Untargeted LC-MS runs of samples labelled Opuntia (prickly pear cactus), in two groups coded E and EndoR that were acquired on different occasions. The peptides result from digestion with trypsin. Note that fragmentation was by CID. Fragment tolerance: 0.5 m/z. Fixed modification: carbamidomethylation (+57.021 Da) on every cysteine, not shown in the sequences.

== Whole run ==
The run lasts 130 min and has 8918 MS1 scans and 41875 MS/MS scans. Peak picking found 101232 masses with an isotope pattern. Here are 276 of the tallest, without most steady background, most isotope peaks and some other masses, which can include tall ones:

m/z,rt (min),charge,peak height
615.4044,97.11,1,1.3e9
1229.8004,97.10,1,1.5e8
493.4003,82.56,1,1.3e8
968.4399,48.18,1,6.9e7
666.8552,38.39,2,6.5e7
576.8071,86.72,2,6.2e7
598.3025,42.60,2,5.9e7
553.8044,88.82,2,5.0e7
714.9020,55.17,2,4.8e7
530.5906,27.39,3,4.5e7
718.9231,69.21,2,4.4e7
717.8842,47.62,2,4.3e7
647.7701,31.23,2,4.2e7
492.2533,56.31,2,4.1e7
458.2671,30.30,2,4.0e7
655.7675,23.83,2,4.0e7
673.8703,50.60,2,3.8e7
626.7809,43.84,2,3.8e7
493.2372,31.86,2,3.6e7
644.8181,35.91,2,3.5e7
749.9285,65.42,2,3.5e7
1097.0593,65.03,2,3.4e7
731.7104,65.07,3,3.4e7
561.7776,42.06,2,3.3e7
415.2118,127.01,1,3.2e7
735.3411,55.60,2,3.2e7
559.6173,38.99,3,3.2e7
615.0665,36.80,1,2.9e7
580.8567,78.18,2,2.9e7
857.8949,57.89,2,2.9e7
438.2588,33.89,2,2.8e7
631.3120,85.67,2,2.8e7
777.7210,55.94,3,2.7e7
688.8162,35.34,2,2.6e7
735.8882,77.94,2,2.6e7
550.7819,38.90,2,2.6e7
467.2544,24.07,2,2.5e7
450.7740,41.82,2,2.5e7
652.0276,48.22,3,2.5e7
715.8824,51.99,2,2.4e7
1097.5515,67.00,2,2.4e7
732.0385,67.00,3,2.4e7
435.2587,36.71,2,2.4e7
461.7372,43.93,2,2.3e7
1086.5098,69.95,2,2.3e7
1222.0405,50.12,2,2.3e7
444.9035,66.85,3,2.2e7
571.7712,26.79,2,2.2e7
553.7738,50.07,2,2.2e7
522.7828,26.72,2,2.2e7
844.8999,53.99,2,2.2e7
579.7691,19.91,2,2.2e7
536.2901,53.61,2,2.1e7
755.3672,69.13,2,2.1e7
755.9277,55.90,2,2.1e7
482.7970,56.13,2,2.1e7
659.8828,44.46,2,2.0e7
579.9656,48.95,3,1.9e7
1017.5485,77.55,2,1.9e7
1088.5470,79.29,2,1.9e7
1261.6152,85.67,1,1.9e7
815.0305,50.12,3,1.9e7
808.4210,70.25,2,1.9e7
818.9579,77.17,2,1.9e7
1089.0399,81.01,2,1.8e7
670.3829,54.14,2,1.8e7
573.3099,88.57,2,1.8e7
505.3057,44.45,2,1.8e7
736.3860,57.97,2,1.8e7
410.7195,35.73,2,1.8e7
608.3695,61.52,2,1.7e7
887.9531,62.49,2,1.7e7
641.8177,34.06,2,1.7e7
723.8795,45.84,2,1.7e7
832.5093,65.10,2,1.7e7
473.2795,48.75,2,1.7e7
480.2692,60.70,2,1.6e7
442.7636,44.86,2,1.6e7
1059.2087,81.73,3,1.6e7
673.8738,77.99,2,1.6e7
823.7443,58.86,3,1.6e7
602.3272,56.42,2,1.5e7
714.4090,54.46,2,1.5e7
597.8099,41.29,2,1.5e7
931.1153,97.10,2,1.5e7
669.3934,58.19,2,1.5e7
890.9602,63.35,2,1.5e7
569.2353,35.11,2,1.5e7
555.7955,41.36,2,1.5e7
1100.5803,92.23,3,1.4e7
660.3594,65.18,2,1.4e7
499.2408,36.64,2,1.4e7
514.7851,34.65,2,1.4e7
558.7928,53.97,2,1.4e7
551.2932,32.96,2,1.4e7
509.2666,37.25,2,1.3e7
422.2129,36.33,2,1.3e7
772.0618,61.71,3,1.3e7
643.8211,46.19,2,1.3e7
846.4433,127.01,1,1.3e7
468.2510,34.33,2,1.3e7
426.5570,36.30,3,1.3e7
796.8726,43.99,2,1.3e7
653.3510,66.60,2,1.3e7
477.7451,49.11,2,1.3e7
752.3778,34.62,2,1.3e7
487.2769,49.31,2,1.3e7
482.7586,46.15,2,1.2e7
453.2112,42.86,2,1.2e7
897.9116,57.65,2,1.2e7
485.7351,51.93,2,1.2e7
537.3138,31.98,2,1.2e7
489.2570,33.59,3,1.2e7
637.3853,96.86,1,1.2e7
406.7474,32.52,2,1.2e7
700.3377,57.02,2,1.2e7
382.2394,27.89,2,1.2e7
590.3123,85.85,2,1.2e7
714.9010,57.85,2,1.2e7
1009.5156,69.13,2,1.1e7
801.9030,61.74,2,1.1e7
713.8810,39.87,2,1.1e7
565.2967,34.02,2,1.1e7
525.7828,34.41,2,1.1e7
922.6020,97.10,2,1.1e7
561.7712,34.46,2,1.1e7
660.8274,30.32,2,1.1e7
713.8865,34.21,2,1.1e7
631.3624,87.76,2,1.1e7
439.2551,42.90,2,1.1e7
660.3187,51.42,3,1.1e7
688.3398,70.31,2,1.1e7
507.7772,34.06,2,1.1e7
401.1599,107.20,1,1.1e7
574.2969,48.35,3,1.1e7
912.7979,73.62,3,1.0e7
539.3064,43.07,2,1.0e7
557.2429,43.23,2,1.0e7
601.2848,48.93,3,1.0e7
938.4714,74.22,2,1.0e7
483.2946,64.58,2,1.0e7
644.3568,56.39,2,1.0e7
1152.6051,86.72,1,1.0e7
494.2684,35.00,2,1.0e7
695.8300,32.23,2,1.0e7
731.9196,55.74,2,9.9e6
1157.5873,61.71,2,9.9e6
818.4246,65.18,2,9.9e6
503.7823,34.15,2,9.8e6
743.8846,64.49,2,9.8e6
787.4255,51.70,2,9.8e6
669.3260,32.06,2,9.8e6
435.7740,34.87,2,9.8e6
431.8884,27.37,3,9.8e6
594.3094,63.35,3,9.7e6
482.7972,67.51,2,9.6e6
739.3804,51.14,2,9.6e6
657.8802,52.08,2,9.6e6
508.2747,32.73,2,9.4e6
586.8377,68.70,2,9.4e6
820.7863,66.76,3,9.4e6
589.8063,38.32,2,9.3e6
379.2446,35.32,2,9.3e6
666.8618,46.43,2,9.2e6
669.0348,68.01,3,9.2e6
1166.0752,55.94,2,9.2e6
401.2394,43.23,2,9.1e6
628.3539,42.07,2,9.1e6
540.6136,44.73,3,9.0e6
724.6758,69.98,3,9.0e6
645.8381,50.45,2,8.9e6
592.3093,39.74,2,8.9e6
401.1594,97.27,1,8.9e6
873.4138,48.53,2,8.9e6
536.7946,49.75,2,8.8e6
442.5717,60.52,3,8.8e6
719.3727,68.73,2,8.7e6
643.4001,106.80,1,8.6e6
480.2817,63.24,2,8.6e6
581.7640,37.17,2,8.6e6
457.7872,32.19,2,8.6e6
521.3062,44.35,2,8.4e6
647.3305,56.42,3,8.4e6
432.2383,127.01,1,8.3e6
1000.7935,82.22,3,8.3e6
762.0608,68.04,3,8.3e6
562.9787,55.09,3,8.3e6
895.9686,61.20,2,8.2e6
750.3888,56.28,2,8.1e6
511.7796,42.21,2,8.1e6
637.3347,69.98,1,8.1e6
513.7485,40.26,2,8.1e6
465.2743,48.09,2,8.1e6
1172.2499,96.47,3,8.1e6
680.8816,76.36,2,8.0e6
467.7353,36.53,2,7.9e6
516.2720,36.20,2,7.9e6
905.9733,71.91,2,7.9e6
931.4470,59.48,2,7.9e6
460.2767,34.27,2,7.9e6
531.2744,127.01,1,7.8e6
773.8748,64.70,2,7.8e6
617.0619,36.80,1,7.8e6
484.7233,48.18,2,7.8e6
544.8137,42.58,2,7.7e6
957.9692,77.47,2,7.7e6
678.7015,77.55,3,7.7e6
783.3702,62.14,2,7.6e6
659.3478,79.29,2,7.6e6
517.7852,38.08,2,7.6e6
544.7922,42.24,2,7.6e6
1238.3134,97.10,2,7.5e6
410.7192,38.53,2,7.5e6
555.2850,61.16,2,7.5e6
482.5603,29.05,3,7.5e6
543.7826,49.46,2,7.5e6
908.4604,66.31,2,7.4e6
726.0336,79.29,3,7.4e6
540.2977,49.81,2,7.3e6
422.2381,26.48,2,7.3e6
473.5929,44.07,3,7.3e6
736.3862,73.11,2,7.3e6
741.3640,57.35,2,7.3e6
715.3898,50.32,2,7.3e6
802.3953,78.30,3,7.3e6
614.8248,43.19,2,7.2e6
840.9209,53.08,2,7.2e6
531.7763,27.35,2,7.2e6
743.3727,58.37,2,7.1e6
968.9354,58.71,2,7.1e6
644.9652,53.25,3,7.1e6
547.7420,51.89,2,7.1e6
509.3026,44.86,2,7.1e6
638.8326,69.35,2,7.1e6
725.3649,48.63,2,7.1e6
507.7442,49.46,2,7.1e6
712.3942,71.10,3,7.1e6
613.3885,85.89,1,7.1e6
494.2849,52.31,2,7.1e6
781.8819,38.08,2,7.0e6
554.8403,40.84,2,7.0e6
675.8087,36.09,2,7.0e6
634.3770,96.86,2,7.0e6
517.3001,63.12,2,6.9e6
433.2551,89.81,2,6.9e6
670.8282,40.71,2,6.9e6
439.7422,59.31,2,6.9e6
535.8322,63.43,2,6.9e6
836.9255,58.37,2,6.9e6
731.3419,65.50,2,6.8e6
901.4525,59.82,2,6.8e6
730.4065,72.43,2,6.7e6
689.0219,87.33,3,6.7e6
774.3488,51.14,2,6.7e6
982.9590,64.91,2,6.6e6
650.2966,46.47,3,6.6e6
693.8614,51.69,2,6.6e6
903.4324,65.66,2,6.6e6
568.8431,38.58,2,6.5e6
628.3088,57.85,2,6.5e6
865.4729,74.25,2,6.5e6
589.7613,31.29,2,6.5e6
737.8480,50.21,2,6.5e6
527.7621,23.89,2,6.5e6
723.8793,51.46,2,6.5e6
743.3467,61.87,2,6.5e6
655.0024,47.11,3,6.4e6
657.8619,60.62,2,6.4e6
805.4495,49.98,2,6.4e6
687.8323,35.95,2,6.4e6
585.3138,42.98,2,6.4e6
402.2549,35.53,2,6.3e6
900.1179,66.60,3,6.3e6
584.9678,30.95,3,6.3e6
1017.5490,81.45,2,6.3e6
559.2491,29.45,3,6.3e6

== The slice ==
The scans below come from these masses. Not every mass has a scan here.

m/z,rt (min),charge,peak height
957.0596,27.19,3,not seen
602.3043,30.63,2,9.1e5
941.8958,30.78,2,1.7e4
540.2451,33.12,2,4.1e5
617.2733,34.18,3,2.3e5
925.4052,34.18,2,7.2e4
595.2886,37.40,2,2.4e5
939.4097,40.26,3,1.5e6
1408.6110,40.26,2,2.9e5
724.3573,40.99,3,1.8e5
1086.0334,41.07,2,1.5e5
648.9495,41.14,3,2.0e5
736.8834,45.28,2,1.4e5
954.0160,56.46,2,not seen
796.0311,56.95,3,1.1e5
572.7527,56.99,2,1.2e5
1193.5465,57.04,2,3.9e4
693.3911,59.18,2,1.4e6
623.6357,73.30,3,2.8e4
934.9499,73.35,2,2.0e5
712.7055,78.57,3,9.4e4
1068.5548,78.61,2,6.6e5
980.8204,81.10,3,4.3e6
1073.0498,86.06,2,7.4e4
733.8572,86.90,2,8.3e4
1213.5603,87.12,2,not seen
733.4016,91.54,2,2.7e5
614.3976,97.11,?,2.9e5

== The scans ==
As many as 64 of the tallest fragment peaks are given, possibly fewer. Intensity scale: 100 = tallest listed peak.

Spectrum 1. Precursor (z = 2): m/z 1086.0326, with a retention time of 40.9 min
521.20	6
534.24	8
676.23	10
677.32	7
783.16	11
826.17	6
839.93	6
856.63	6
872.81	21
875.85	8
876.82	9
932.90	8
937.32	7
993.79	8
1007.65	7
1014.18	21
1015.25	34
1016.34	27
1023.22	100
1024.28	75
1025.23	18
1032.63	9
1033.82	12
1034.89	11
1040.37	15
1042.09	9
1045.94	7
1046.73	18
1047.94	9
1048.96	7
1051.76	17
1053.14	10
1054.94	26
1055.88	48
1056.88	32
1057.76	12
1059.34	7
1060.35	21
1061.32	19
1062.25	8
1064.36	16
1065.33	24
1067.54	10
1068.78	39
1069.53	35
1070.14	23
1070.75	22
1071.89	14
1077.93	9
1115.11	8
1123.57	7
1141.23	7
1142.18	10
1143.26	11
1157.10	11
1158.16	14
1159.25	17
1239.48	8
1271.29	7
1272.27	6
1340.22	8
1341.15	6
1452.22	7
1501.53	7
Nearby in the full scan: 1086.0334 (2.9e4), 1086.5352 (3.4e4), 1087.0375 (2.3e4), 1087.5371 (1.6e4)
Peak labels: 534.24 -> y6 | 676.23 -> y8
Proposed sequence: VSIEGGEGGDQQPQIAAAATSGK (confidence 40%); or another sequence or form (confidence 60%)

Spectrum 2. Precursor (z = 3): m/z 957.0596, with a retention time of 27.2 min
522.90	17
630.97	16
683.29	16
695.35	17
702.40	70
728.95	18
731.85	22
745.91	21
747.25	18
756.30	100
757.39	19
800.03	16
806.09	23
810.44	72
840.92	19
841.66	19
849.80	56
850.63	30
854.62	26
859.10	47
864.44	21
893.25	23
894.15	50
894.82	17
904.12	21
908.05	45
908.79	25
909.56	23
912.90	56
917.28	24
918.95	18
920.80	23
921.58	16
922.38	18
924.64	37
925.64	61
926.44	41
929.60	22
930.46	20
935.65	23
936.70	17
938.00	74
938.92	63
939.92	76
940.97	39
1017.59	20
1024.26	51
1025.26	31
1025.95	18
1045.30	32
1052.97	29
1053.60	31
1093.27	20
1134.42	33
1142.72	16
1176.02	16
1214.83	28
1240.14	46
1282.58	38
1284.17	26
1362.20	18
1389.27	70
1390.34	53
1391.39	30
Peak labels: no ion series assigned
Proposed sequence: no peptide assigned

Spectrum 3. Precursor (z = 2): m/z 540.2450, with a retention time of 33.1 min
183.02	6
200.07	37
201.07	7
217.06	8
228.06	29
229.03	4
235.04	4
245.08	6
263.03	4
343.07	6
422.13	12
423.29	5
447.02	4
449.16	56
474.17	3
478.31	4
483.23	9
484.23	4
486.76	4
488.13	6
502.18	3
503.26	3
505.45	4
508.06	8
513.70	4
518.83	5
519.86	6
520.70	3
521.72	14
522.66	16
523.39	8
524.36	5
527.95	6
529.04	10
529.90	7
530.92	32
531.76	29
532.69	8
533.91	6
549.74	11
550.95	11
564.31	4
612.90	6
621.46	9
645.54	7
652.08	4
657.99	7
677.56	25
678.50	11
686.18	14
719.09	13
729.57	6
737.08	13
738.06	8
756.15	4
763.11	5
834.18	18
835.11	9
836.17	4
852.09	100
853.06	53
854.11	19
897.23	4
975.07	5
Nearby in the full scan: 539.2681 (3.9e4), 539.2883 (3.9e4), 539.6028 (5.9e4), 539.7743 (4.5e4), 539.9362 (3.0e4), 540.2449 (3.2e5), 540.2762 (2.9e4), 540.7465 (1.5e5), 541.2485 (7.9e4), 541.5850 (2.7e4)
Peak labels: 422.13 -> y4 | 737.08 -> y6 | 852.09 -> y7 | 483.23 -> y8²⁺ | 228.06 -> b2 | 343.07 -> b3 | 529.04 -> b4 | 657.99 -> b5 | 719.09 -> y6-H2O | 200.07 -> a2 | 834.18 -> y7-H2O or a7 | 530.92 -> p-H2O²⁺ | 738.06 -> y6 iso1 | 853.06 -> y7 iso1
Proposed sequence: NIDWEGM(+15.99)AK (confidence 99%)

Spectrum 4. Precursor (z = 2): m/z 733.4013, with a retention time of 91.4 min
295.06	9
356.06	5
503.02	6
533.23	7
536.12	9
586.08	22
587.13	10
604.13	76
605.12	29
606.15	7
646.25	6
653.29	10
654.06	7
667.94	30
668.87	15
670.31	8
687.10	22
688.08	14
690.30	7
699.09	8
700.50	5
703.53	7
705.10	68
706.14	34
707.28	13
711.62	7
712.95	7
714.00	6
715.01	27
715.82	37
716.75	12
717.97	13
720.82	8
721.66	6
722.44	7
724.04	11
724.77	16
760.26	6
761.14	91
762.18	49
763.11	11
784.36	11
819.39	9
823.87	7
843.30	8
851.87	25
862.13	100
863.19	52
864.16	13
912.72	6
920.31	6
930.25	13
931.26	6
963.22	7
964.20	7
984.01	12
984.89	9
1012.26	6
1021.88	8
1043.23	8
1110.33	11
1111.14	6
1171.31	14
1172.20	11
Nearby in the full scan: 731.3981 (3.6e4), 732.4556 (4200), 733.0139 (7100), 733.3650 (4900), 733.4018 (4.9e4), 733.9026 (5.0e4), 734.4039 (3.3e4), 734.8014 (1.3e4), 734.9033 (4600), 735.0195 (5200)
Peak labels: 295.06 -> y2 | 536.12 -> y4 | 761.14 -> y7 | 862.13 -> y8 | 963.22 -> y9 | 1110.33 -> y10 | 356.06 -> b3 | 503.02 -> b4 | 604.13 -> b5 | 705.10 -> b6 | 930.25 -> b9 | 1043.23 -> b10 | 1171.31 -> b11 | 586.08 -> b5-H2O | 687.10 -> b6-H2O | 724.04 -> p-H2O²⁺ | 587.13 -> b5-H2O iso1 | 605.12 -> b5 iso1 | 706.14 -> b6 iso1 | 762.18 -> y7 iso1 | 863.19 -> y8 iso1 | 931.26 -> b9 iso1 | 1111.14 -> y10 iso1 | 1172.20 -> b11 iso1
Proposed sequence: ELLFTTPGALQYI (confidence 99%)

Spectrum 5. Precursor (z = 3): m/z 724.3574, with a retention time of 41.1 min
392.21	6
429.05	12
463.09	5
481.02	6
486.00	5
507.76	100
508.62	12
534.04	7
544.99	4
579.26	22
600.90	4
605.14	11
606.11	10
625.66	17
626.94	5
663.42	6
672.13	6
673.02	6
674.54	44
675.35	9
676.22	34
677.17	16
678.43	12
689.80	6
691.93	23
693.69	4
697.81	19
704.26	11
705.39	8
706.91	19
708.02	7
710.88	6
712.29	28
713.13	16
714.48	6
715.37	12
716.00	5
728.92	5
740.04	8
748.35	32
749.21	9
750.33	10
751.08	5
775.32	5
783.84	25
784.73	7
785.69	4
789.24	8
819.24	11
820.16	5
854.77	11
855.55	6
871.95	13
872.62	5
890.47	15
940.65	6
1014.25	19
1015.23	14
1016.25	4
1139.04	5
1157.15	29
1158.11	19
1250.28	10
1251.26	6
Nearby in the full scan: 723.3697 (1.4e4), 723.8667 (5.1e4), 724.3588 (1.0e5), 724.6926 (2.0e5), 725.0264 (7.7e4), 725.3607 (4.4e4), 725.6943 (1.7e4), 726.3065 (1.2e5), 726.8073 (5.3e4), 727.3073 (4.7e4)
Peak labels: 463.09 -> y5 | 534.04 -> y6 | 605.14 -> y7 | 676.22 -> y8 | 789.24 -> y9 | 1014.25 -> y11 | 507.76 -> y11²⁺ | 750.33 -> y16²⁺ | 871.95 -> y19²⁺ | 429.05 -> b4 | 486.00 -> b5 | 672.13 -> b7 | 579.26 -> b12²⁺ | 691.93 -> b14²⁺ | 748.35 -> b15²⁺ | 783.84 -> b16²⁺ | 819.24 -> b17²⁺ | 854.77 -> b18²⁺ | 890.47 -> b19²⁺ | 677.17 -> y8 iso1 | 1015.23 -> y11 iso1
Proposed sequence: VSIEGGEGGDQQPQIAAAATSGK (confidence 99%)

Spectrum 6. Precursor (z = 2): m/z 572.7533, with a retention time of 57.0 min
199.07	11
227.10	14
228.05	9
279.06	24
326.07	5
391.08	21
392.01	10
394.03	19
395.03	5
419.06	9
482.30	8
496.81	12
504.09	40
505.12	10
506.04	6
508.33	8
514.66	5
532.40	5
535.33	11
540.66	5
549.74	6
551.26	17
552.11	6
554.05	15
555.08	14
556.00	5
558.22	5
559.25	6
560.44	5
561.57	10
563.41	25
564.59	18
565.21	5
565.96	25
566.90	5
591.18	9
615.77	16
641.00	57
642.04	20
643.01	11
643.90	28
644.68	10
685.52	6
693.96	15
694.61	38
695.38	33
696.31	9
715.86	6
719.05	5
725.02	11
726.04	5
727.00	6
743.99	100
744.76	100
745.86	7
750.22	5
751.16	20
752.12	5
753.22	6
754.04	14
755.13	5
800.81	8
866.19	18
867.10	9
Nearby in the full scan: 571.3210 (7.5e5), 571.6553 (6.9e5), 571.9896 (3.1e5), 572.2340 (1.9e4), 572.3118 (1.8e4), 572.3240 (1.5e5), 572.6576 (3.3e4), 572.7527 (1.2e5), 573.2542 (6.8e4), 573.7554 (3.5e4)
Peak labels: 279.06 -> y2 | 394.03 -> y3 | 554.05 -> y4 | 641.00 -> y5 | 754.04 -> y6 | 391.08 -> b3 | 504.09 -> b4 | 591.18 -> b5 | 751.16 -> b6 | 866.19 -> b7 | 395.03 -> y3 iso1 | 505.12 -> b4 iso1 | 642.04 -> y5 iso1 | 752.12 -> b6 iso1 | 755.13 -> y6 iso1 | 867.10 -> b7 iso1
Proposed sequence: NLYLSCDPY (confidence 99%)

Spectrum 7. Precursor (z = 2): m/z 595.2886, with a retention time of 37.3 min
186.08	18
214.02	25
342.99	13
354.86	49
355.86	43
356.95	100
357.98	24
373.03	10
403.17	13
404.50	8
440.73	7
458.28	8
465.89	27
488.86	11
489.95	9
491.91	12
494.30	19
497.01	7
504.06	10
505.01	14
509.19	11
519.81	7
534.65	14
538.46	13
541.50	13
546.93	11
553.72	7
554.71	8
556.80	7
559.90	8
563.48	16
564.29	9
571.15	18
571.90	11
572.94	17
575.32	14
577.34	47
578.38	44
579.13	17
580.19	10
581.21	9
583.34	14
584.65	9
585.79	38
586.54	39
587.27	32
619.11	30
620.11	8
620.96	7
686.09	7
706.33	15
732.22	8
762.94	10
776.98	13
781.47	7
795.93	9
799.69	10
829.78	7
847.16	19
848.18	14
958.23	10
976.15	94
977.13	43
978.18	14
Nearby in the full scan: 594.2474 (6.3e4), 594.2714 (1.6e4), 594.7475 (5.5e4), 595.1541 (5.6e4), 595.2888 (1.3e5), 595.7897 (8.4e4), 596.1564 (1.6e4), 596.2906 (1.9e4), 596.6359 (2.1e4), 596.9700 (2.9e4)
Peak labels: 403.17 -> y3 | 504.06 -> y4 | 619.11 -> y5 | 732.22 -> y6 | 847.16 -> y7 | 976.15 -> y8 | 488.86 -> y8²⁺ | 214.02 -> b2 | 342.99 -> b3 | 458.28 -> b4 | 571.15 -> b5 | 686.09 -> b6 | 186.08 -> a2 | 586.54 -> p-H2O²⁺ | 587.27 -> p-NH3²⁺ | 620.11 -> y5 iso1 | 977.13 -> y8 iso1
Proposed sequence: NVEDLDTIDR (confidence 90%)

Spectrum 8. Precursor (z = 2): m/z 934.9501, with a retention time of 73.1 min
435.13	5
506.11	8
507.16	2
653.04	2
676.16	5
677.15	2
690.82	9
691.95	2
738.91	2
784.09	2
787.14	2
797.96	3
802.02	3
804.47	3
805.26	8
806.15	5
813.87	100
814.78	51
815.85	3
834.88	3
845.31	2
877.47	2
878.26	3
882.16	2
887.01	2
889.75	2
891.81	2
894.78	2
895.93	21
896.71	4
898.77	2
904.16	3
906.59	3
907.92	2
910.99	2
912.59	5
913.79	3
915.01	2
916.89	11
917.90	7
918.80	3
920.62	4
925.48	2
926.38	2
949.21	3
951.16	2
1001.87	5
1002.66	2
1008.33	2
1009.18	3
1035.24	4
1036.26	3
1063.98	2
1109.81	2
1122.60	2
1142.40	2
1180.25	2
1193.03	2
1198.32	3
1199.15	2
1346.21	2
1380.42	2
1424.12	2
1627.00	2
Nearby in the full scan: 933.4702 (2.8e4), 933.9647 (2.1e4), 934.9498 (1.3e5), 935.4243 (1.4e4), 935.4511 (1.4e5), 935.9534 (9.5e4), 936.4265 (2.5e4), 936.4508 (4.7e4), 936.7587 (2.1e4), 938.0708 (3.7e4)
Peak labels: 435.13 -> y3 | 506.11 -> y4 | 676.16 -> y6 | 805.26 -> y7 | 813.87 -> y14²⁺ | 507.16 -> y4 iso1 | 677.15 -> y6 iso1
Proposed sequence: EIPDDTYTEEGLALFR (confidence 90%)

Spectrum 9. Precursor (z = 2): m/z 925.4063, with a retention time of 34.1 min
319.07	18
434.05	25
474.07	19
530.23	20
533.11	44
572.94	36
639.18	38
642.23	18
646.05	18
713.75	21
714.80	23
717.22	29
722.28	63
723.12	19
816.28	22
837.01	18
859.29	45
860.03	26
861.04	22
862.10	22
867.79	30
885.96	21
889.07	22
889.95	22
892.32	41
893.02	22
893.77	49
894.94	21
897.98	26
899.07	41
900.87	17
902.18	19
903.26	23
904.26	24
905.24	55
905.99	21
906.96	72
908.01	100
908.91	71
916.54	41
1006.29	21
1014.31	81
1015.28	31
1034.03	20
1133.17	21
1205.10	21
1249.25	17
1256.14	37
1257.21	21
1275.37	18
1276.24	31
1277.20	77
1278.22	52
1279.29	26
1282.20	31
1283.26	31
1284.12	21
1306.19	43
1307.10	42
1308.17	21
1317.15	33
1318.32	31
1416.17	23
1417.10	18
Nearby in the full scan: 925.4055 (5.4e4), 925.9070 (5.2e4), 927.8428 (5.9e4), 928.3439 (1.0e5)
Peak labels: 319.07 -> y3 | 434.05 -> y4 | 533.11 -> y5 | 646.05 -> y6 | 717.22 -> y7 | 816.28 -> y8 | 1249.25 -> y12 | 1306.19 -> y13 | 722.28 -> y14²⁺ | 867.79 -> y16²⁺ | 1034.03 -> b9 | 1133.17 -> b10 | 1317.15 -> b12 | 1416.17 -> b13 | 572.94 -> a5 | 1307.10 -> y13 iso1 | 1318.32 -> b12 iso1 | 1417.10 -> b13 iso1
Proposed sequence: DQYHGGTCDVAIVDDGK (confidence 99%)

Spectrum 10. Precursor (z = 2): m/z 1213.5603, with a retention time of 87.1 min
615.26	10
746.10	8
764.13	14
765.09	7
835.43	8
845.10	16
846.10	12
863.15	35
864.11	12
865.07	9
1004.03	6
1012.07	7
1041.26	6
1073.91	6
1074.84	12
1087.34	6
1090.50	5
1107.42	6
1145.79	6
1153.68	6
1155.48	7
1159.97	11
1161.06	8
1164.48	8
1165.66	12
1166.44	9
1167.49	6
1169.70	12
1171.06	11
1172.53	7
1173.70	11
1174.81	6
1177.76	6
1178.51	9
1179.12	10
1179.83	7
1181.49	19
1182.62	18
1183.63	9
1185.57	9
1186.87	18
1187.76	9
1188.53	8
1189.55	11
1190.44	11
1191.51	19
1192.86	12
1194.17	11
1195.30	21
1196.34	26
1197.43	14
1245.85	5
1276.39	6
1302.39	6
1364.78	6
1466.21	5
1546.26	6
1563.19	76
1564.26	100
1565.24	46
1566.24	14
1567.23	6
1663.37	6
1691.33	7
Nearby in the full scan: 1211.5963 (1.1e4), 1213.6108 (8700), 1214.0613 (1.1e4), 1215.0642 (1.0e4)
Peak labels: no ion series assigned
Proposed sequence: no confident match

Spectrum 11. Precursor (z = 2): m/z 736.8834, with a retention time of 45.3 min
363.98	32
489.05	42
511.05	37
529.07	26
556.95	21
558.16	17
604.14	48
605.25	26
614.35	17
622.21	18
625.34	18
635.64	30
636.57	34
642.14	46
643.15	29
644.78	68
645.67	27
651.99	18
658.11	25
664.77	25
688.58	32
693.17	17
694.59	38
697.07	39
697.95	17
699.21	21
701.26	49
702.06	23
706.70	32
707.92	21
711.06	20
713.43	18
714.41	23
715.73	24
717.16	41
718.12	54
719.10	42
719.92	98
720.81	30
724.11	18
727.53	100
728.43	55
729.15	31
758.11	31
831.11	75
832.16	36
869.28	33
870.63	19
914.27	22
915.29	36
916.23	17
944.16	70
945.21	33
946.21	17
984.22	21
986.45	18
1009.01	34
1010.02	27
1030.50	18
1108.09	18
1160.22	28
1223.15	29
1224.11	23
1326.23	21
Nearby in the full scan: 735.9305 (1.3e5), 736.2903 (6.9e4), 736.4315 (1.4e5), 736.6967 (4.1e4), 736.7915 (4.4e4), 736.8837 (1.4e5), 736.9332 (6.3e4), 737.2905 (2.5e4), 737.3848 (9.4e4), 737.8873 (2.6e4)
Peak labels: 489.05 -> y4 | 604.14 -> y5 | 717.16 -> y6 | 831.11 -> y7 | 944.16 -> y8 | 644.78 -> y11²⁺ | 701.26 -> y12²⁺ | 529.07 -> b5 | 642.14 -> b6 | 869.28 -> b8 | 984.22 -> b9 | 699.21 -> y6-H2O | 511.05 -> b5-H2O | 727.53 -> p-H2O²⁺ | 832.16 -> y7 iso1 | 945.21 -> y8 iso1
Proposed sequence: AIQSEINLDDVQK (confidence 95%)

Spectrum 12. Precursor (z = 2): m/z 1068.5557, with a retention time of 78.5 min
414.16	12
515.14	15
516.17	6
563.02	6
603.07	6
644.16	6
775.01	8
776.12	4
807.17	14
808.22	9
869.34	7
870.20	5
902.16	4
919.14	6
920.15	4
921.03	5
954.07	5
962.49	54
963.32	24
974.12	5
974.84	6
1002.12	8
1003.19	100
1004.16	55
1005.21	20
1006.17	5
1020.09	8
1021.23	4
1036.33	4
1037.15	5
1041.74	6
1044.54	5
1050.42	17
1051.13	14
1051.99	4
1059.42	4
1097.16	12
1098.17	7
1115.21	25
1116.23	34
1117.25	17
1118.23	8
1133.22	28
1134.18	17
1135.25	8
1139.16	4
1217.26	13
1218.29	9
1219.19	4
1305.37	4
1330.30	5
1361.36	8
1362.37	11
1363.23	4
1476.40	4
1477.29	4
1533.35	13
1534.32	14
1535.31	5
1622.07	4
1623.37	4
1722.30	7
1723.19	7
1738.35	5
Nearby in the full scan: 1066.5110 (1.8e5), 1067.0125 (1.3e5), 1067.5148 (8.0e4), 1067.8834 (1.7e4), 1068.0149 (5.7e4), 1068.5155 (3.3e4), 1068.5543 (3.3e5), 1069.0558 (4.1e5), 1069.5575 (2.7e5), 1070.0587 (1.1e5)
Peak labels: 414.16 -> y4 | 515.14 -> y5 | 644.16 -> y6 | 807.17 -> y7 | 1003.19 -> y9 | 1116.23 -> y10 | 1217.26 -> y11 | 1361.36 -> y13 | 1476.40 -> y14 | 1533.35 -> y15 | 869.34 -> y17²⁺ | 962.49 -> y18²⁺ | 603.07 -> b5 | 775.01 -> b7 | 919.14 -> b9 | 1020.09 -> b10 | 1133.22 -> b11 | 1002.12 -> b10-H2O | 1115.21 -> b11-H2O | 1059.42 -> p-H2O²⁺ | 516.17 -> y5 iso1 | 776.12 -> b7 iso1 | 808.22 -> y7 iso1 | 920.15 -> b9 iso1 | 1004.16 -> y9 iso1 | 1021.23 -> b10 iso1 | 1117.25 -> y10 iso1 | 1134.18 -> b11 iso1 | 1218.29 -> y11 iso1 | 1477.29 -> y14 iso1 | 1534.32 -> y15 iso1
Proposed sequence: VIWGFGDGSTLPVYETPIGK (confidence 99%)

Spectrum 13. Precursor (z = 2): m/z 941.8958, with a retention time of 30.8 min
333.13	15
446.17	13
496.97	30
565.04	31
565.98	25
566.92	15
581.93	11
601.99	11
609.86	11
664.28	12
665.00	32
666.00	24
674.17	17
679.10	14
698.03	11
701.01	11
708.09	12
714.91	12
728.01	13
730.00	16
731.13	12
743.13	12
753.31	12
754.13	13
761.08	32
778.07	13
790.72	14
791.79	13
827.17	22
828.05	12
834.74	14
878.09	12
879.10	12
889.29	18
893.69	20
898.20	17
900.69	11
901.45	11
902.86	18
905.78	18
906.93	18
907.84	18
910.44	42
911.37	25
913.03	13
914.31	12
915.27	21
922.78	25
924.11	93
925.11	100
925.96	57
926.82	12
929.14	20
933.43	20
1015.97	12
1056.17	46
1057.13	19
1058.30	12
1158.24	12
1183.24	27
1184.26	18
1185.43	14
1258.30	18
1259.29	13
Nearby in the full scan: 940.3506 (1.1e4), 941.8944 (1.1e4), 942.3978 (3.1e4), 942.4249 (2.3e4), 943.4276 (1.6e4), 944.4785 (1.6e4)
Peak labels: 565.04 -> y5 | 664.28 -> y6 | 1258.30 -> y12 | 708.09 -> b7-H2O | 698.03 -> a7 | 827.17 -> y7 or b8 | 1056.17 -> b11 or y10 | 1259.29 -> y12 iso1
Proposed sequence: YGSSDDTTGGDYVSTETK (confidence 90%)

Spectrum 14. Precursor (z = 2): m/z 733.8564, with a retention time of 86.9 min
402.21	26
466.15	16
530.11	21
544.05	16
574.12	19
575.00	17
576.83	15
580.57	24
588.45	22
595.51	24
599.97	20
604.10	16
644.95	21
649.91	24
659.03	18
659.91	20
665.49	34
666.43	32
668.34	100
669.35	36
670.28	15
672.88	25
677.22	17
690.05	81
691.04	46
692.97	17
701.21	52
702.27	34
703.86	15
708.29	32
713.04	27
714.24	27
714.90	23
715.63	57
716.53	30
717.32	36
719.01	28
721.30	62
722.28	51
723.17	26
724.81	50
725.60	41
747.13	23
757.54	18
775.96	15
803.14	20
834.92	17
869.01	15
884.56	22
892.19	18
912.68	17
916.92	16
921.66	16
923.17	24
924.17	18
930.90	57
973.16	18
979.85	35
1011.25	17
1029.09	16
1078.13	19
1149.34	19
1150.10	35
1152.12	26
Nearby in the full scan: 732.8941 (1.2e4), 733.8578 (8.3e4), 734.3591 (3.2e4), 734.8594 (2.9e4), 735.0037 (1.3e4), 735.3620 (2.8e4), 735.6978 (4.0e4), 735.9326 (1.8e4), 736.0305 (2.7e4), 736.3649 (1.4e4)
Peak labels: 719.01 -> y6 | 775.96 -> y7 | 923.17 -> y8 | 1152.12 -> y10 | 544.05 -> b6 | 892.19 -> b10 | 1078.13 -> b11 | 1149.34 -> b12 | 724.81 -> p-H2O²⁺ | 924.17 -> y8 iso1
Proposed sequence: TAAATQFGSGWAWL (confidence 98%)

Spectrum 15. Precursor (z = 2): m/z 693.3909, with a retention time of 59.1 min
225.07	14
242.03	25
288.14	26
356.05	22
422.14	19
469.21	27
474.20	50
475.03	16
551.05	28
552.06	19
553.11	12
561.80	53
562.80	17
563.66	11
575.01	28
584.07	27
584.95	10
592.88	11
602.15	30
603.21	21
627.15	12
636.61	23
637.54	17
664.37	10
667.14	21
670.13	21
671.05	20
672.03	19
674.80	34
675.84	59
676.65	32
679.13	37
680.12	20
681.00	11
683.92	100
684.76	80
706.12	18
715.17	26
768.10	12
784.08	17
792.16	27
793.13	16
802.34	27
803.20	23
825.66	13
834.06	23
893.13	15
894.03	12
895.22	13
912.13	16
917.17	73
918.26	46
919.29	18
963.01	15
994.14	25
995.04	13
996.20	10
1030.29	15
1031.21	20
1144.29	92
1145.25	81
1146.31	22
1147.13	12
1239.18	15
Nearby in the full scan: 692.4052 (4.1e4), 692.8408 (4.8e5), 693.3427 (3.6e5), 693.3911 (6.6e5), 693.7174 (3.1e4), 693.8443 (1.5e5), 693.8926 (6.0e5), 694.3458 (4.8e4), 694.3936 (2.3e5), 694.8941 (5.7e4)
Peak labels: 288.14 -> y2 | 474.20 -> y4 | 602.15 -> y5 | 715.17 -> y6 | 802.34 -> y7 | 917.17 -> y8 | 1030.29 -> y9 | 1144.29 -> y10 | 242.03 -> b2 | 356.05 -> b3 | 469.21 -> b4 | 584.07 -> b5 | 784.08 -> b7 | 912.13 -> b8 | 225.07 -> b2-NH3 | 895.22 -> b8-NH3 | 683.92 -> p-H2O²⁺ | 475.03 -> y4 iso1 | 584.95 -> b5 iso1 | 918.26 -> y8 iso1 | 1145.25 -> y10 iso1
Proposed sequence: IQNLDSLQSVLR (confidence 99%)

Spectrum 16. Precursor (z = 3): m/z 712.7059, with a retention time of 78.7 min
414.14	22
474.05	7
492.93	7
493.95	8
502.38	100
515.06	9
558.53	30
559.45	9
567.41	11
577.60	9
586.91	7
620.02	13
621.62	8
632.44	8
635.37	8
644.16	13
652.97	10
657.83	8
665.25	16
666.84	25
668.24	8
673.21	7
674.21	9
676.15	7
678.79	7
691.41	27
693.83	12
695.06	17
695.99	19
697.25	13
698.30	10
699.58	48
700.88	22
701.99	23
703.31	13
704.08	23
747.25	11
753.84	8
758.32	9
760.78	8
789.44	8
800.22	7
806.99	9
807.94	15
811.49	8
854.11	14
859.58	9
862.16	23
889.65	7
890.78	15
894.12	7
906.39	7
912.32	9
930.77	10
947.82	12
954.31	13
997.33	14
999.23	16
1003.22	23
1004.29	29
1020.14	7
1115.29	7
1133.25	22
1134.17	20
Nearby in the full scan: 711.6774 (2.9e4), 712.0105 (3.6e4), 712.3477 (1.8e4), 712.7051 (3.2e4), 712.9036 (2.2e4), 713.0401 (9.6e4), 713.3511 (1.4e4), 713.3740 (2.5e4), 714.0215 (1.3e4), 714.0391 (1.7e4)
Same neutral mass as scan 12, in a different charge state and at about the same time. Shared peaks include scan 12's b10, b11, y4, y5, y6 and y9.
Peak labels: 414.14 -> y4 | 515.06 -> y5 | 644.16 -> y6 | 906.39 -> y8 | 1003.22 -> y9 | 502.38 -> y9²⁺ | 652.97 -> y12²⁺ | 1020.14 -> b10 | 1133.25 -> b11 | 567.41 -> b11²⁺ | 665.25 -> b13²⁺ | 811.49 -> b15²⁺ | 1115.29 -> b11-H2O | 1134.17 -> b11 iso1
Proposed sequence: VIWGFGDGSTLPVYETPIGK (confidence 90%)

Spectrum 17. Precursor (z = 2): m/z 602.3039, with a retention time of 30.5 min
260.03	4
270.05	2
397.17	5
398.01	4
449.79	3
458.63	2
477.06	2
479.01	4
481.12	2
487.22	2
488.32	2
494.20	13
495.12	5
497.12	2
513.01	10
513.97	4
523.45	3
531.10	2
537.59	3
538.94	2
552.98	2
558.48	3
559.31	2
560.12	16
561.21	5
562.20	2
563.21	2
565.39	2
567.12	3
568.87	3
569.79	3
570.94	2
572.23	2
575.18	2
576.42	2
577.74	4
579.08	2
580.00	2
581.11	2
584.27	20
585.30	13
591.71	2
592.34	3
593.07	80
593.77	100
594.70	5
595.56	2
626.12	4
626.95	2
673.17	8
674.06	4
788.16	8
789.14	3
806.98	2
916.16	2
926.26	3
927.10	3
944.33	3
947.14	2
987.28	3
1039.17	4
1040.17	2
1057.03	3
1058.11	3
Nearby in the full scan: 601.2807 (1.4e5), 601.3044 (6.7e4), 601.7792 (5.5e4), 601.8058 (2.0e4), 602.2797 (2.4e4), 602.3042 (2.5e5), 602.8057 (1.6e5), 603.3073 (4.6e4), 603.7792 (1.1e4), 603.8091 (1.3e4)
Peak labels: 397.17 -> y3 | 560.12 -> y4 | 673.17 -> y5 | 788.16 -> y6 | 458.63 -> y7²⁺ | 987.28 -> y8 | 494.20 -> y8²⁺ | 944.33 -> b8 | 513.01 -> b5-H2O | 626.12 -> b6-H2O | 926.26 -> b8-H2O | 593.07 -> p-H2O²⁺ | 561.21 -> y4 iso1 | 626.95 -> b6-H2O iso1 | 674.06 -> y5 iso1
Proposed sequence: ESAQDIYHIK (confidence 99%)

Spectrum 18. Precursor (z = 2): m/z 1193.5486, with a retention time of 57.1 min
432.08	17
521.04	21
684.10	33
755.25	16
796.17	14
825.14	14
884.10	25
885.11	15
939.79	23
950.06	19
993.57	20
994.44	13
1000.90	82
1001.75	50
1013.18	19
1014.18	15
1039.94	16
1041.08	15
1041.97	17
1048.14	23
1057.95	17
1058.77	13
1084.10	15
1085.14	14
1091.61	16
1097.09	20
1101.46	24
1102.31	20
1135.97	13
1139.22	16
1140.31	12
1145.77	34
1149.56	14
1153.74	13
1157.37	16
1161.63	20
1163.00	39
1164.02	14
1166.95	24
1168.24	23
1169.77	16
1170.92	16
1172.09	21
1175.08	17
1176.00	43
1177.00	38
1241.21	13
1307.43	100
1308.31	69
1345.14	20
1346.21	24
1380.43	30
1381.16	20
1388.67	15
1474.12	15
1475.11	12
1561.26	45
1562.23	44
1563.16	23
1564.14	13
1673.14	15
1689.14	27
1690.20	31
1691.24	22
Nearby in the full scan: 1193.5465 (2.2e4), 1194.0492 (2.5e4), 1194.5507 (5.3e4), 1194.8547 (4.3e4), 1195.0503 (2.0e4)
Peak labels: 521.04 -> y4 | 684.10 -> y5 | 755.25 -> y6 | 884.10 -> y7 | 1013.18 -> y8 | 1084.10 -> y9 | 1345.14 -> y11 | 1561.26 -> y13 | 1000.90 -> y17²⁺ | 1057.95 -> y18²⁺ | 1101.46 -> y19²⁺ | 825.14 -> b8 | 1168.24 -> y10-NH3 | 885.11 -> y7 iso1 | 1014.18 -> y8 iso1 | 1562.23 -> y13 iso1
Proposed sequence: ALSNPTLQSECTAEEAYTWSK (confidence 99%)

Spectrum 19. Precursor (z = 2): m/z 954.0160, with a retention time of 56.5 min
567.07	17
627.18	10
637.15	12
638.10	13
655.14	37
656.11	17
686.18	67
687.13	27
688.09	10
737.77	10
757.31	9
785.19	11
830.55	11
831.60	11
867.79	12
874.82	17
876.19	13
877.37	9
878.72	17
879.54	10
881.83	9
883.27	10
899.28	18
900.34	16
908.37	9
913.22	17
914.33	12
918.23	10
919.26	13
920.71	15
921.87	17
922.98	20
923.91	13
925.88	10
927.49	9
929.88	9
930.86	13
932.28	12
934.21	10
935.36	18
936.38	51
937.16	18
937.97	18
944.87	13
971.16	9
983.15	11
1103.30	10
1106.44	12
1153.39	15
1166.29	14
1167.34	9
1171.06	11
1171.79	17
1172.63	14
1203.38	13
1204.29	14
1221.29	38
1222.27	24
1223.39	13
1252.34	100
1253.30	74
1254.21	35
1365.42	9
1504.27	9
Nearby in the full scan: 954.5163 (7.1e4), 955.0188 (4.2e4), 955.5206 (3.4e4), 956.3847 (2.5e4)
Peak labels: 686.18 -> y6 | 785.19 -> y7 | 913.22 -> y8 | 1252.34 -> y11 | 1365.42 -> y12 | 867.79 -> y16²⁺ | 655.14 -> b7 | 1221.29 -> b12 | 637.15 -> b7-H2O | 638.10 -> b7-NH3 | 1203.38 -> b12-H2O | 627.18 -> a7 or y11²⁺ | 944.87 -> p-H2O²⁺ | 656.11 -> b7 iso1 | 687.13 -> y6 iso1 | 914.33 -> y8 iso1 | 1222.27 -> b12 iso1 | 1253.30 -> y11 iso1
Proposed sequence: GDLGAQIPLEQVPSVQQK (confidence 90%)

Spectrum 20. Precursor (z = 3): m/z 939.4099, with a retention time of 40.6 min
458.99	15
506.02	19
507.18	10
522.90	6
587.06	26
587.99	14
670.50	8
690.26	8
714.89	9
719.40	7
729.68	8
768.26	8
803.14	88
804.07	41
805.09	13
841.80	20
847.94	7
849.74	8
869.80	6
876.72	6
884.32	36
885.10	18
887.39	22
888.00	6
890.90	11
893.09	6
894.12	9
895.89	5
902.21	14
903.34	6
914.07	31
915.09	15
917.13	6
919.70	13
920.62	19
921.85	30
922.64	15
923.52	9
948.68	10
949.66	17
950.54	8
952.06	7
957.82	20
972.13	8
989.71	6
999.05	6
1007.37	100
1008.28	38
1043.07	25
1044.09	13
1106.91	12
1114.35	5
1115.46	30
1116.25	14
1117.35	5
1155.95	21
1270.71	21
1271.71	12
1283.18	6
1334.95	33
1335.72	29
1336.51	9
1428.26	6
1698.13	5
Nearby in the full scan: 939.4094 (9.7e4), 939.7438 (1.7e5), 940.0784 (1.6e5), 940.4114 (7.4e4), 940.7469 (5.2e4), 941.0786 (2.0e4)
Peak labels: 506.02 -> y4 | 803.14 -> y7 | 902.21 -> y8 | 887.39 -> y17²⁺ | 952.06 -> y18²⁺ | 1115.46 -> y21²⁺ | 458.99 -> b4 | 587.06 -> b5 | 914.07 -> b8 | 1043.07 -> b9 | 849.74 -> b16²⁺ | 893.09 -> b17²⁺ | 957.82 -> b18²⁺ | 1007.37 -> b19²⁺ | 1155.95 -> b22²⁺ | 1334.95 -> b25²⁺ | 884.32 -> b17-H2O²⁺ | 948.68 -> b18-H2O²⁺ | 804.07 -> y7 iso1 | 903.34 -> y8 iso1 | 915.09 -> b8 iso1 | 1044.09 -> b9 iso1
Proposed sequence: EEAEQPTEEPAAEEASSEVPAEKTEE (confidence 90%)

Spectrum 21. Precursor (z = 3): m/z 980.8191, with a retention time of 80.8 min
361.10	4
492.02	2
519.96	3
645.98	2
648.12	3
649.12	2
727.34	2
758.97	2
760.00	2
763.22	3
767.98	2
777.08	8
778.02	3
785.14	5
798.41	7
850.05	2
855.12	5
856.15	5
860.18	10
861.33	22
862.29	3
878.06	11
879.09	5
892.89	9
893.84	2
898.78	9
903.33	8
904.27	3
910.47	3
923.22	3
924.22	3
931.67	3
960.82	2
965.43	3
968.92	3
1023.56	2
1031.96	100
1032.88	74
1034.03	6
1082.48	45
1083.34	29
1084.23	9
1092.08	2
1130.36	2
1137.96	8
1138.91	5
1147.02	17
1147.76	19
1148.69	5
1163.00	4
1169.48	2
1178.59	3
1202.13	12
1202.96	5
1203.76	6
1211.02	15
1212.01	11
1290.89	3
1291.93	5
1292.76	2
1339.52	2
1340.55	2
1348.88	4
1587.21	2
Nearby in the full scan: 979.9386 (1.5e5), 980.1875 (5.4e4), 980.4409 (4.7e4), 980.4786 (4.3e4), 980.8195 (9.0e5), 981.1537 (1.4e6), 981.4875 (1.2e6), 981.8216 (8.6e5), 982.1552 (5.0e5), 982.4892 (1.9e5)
Peak labels: no ion series assigned
Proposed sequence: unknown

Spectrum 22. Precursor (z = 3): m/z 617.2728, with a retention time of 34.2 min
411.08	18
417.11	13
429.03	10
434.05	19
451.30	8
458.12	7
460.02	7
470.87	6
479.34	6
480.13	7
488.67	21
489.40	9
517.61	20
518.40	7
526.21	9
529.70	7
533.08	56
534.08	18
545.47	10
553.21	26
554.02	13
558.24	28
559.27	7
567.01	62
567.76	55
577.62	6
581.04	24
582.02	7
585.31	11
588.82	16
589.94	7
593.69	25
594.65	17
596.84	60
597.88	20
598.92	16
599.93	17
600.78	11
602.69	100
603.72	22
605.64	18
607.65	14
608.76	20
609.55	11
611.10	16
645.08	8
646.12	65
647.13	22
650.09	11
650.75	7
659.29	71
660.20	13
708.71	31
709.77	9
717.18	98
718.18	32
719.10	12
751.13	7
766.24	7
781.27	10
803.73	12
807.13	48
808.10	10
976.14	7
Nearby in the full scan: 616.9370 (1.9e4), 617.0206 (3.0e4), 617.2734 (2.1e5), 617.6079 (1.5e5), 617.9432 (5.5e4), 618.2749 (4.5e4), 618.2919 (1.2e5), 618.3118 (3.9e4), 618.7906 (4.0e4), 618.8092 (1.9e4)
The same neutral mass as scan 9, at another charge and at about the same time. Recurring here: scan 9's y4, y5, y6 and y7.
Peak labels: 434.05 -> y4 | 533.08 -> y5 | 646.12 -> y6 | 717.18 -> y7 | 596.84 -> y11²⁺ | 803.73 -> y15²⁺ | 460.02 -> b8²⁺ | 517.61 -> b9²⁺ | 567.01 -> b10²⁺ | 602.69 -> b11²⁺ | 659.29 -> b12²⁺ | 708.71 -> b13²⁺ | 766.24 -> b14²⁺ | 534.08 -> y5 iso1 | 647.13 -> y6 iso1 | 718.18 -> y7 iso1
Proposed sequence: DQYHGGTCDVAIVDDGK (confidence 99%)

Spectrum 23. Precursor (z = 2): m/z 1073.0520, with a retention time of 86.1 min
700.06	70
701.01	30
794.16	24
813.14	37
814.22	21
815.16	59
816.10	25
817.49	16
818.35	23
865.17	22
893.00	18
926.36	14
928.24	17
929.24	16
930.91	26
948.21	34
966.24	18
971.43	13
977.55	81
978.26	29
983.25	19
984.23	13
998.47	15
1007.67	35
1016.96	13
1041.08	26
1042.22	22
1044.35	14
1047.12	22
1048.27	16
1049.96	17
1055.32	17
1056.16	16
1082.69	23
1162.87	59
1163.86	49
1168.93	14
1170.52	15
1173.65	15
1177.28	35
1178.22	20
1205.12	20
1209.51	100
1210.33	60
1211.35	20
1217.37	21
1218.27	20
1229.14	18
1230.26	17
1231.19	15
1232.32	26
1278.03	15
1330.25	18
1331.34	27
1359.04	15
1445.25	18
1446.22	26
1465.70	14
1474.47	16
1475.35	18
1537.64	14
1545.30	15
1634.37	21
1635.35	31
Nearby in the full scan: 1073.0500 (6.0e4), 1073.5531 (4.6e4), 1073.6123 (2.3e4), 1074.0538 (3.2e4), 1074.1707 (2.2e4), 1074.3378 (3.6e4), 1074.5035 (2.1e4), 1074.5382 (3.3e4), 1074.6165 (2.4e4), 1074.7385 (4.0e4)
Peak labels: 700.06 -> y6 | 815.16 -> y7 | 928.24 -> y8 | 1044.35 -> y18²⁺ | 1217.37 -> b11 | 701.01 -> y6 iso1 | 816.10 -> y7 iso1 | 1218.27 -> b11 iso1
Proposed sequence: GM(+15.99)IGLLWETSLLDPEEGIR (confidence 85%); or another sequence or form (confidence 15%)

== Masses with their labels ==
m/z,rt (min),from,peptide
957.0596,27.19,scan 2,no label
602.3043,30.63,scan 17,ESAQDIYHIK
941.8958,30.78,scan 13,YGSSDDTTGGDYVSTETK
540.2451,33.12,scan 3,NIDWEGM(+15.99)AK
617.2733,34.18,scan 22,DQYHGGTCDVAIVDDGK
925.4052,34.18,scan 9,DQYHGGTCDVAIVDDGK
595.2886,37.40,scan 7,NVEDLDTIDR
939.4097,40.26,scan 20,EEAEQPTEEPAAEEASSEVPAEKTEE
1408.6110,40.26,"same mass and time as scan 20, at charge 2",EEAEQPTEEPAAEEASSEVPAEKTEE
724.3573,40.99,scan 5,VSIEGGEGGDQQPQIAAAATSGK
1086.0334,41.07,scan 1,VSIEGGEGGDQQPQIAAAATSGK (only a guess)
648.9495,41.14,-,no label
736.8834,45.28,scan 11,AIQSEINLDDVQK
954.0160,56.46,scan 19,GDLGAQIPLEQVPSVQQK
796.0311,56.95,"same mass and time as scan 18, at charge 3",ALSNPTLQSECTAEEAYTWSK
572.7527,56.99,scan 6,NLYLSCDPY
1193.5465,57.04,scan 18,ALSNPTLQSECTAEEAYTWSK
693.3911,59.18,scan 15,IQNLDSLQSVLR
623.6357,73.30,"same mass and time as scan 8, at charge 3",EIPDDTYTEEGLALFR
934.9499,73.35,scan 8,EIPDDTYTEEGLALFR
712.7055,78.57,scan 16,VIWGFGDGSTLPVYETPIGK
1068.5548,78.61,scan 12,VIWGFGDGSTLPVYETPIGK
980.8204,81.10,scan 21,no label
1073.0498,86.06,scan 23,GM(+15.99)IGLLWETSLLDPEEGIR
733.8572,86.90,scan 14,TAAATQFGSGWAWL
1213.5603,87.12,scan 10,no label
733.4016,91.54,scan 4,ELLFTTPGALQYI
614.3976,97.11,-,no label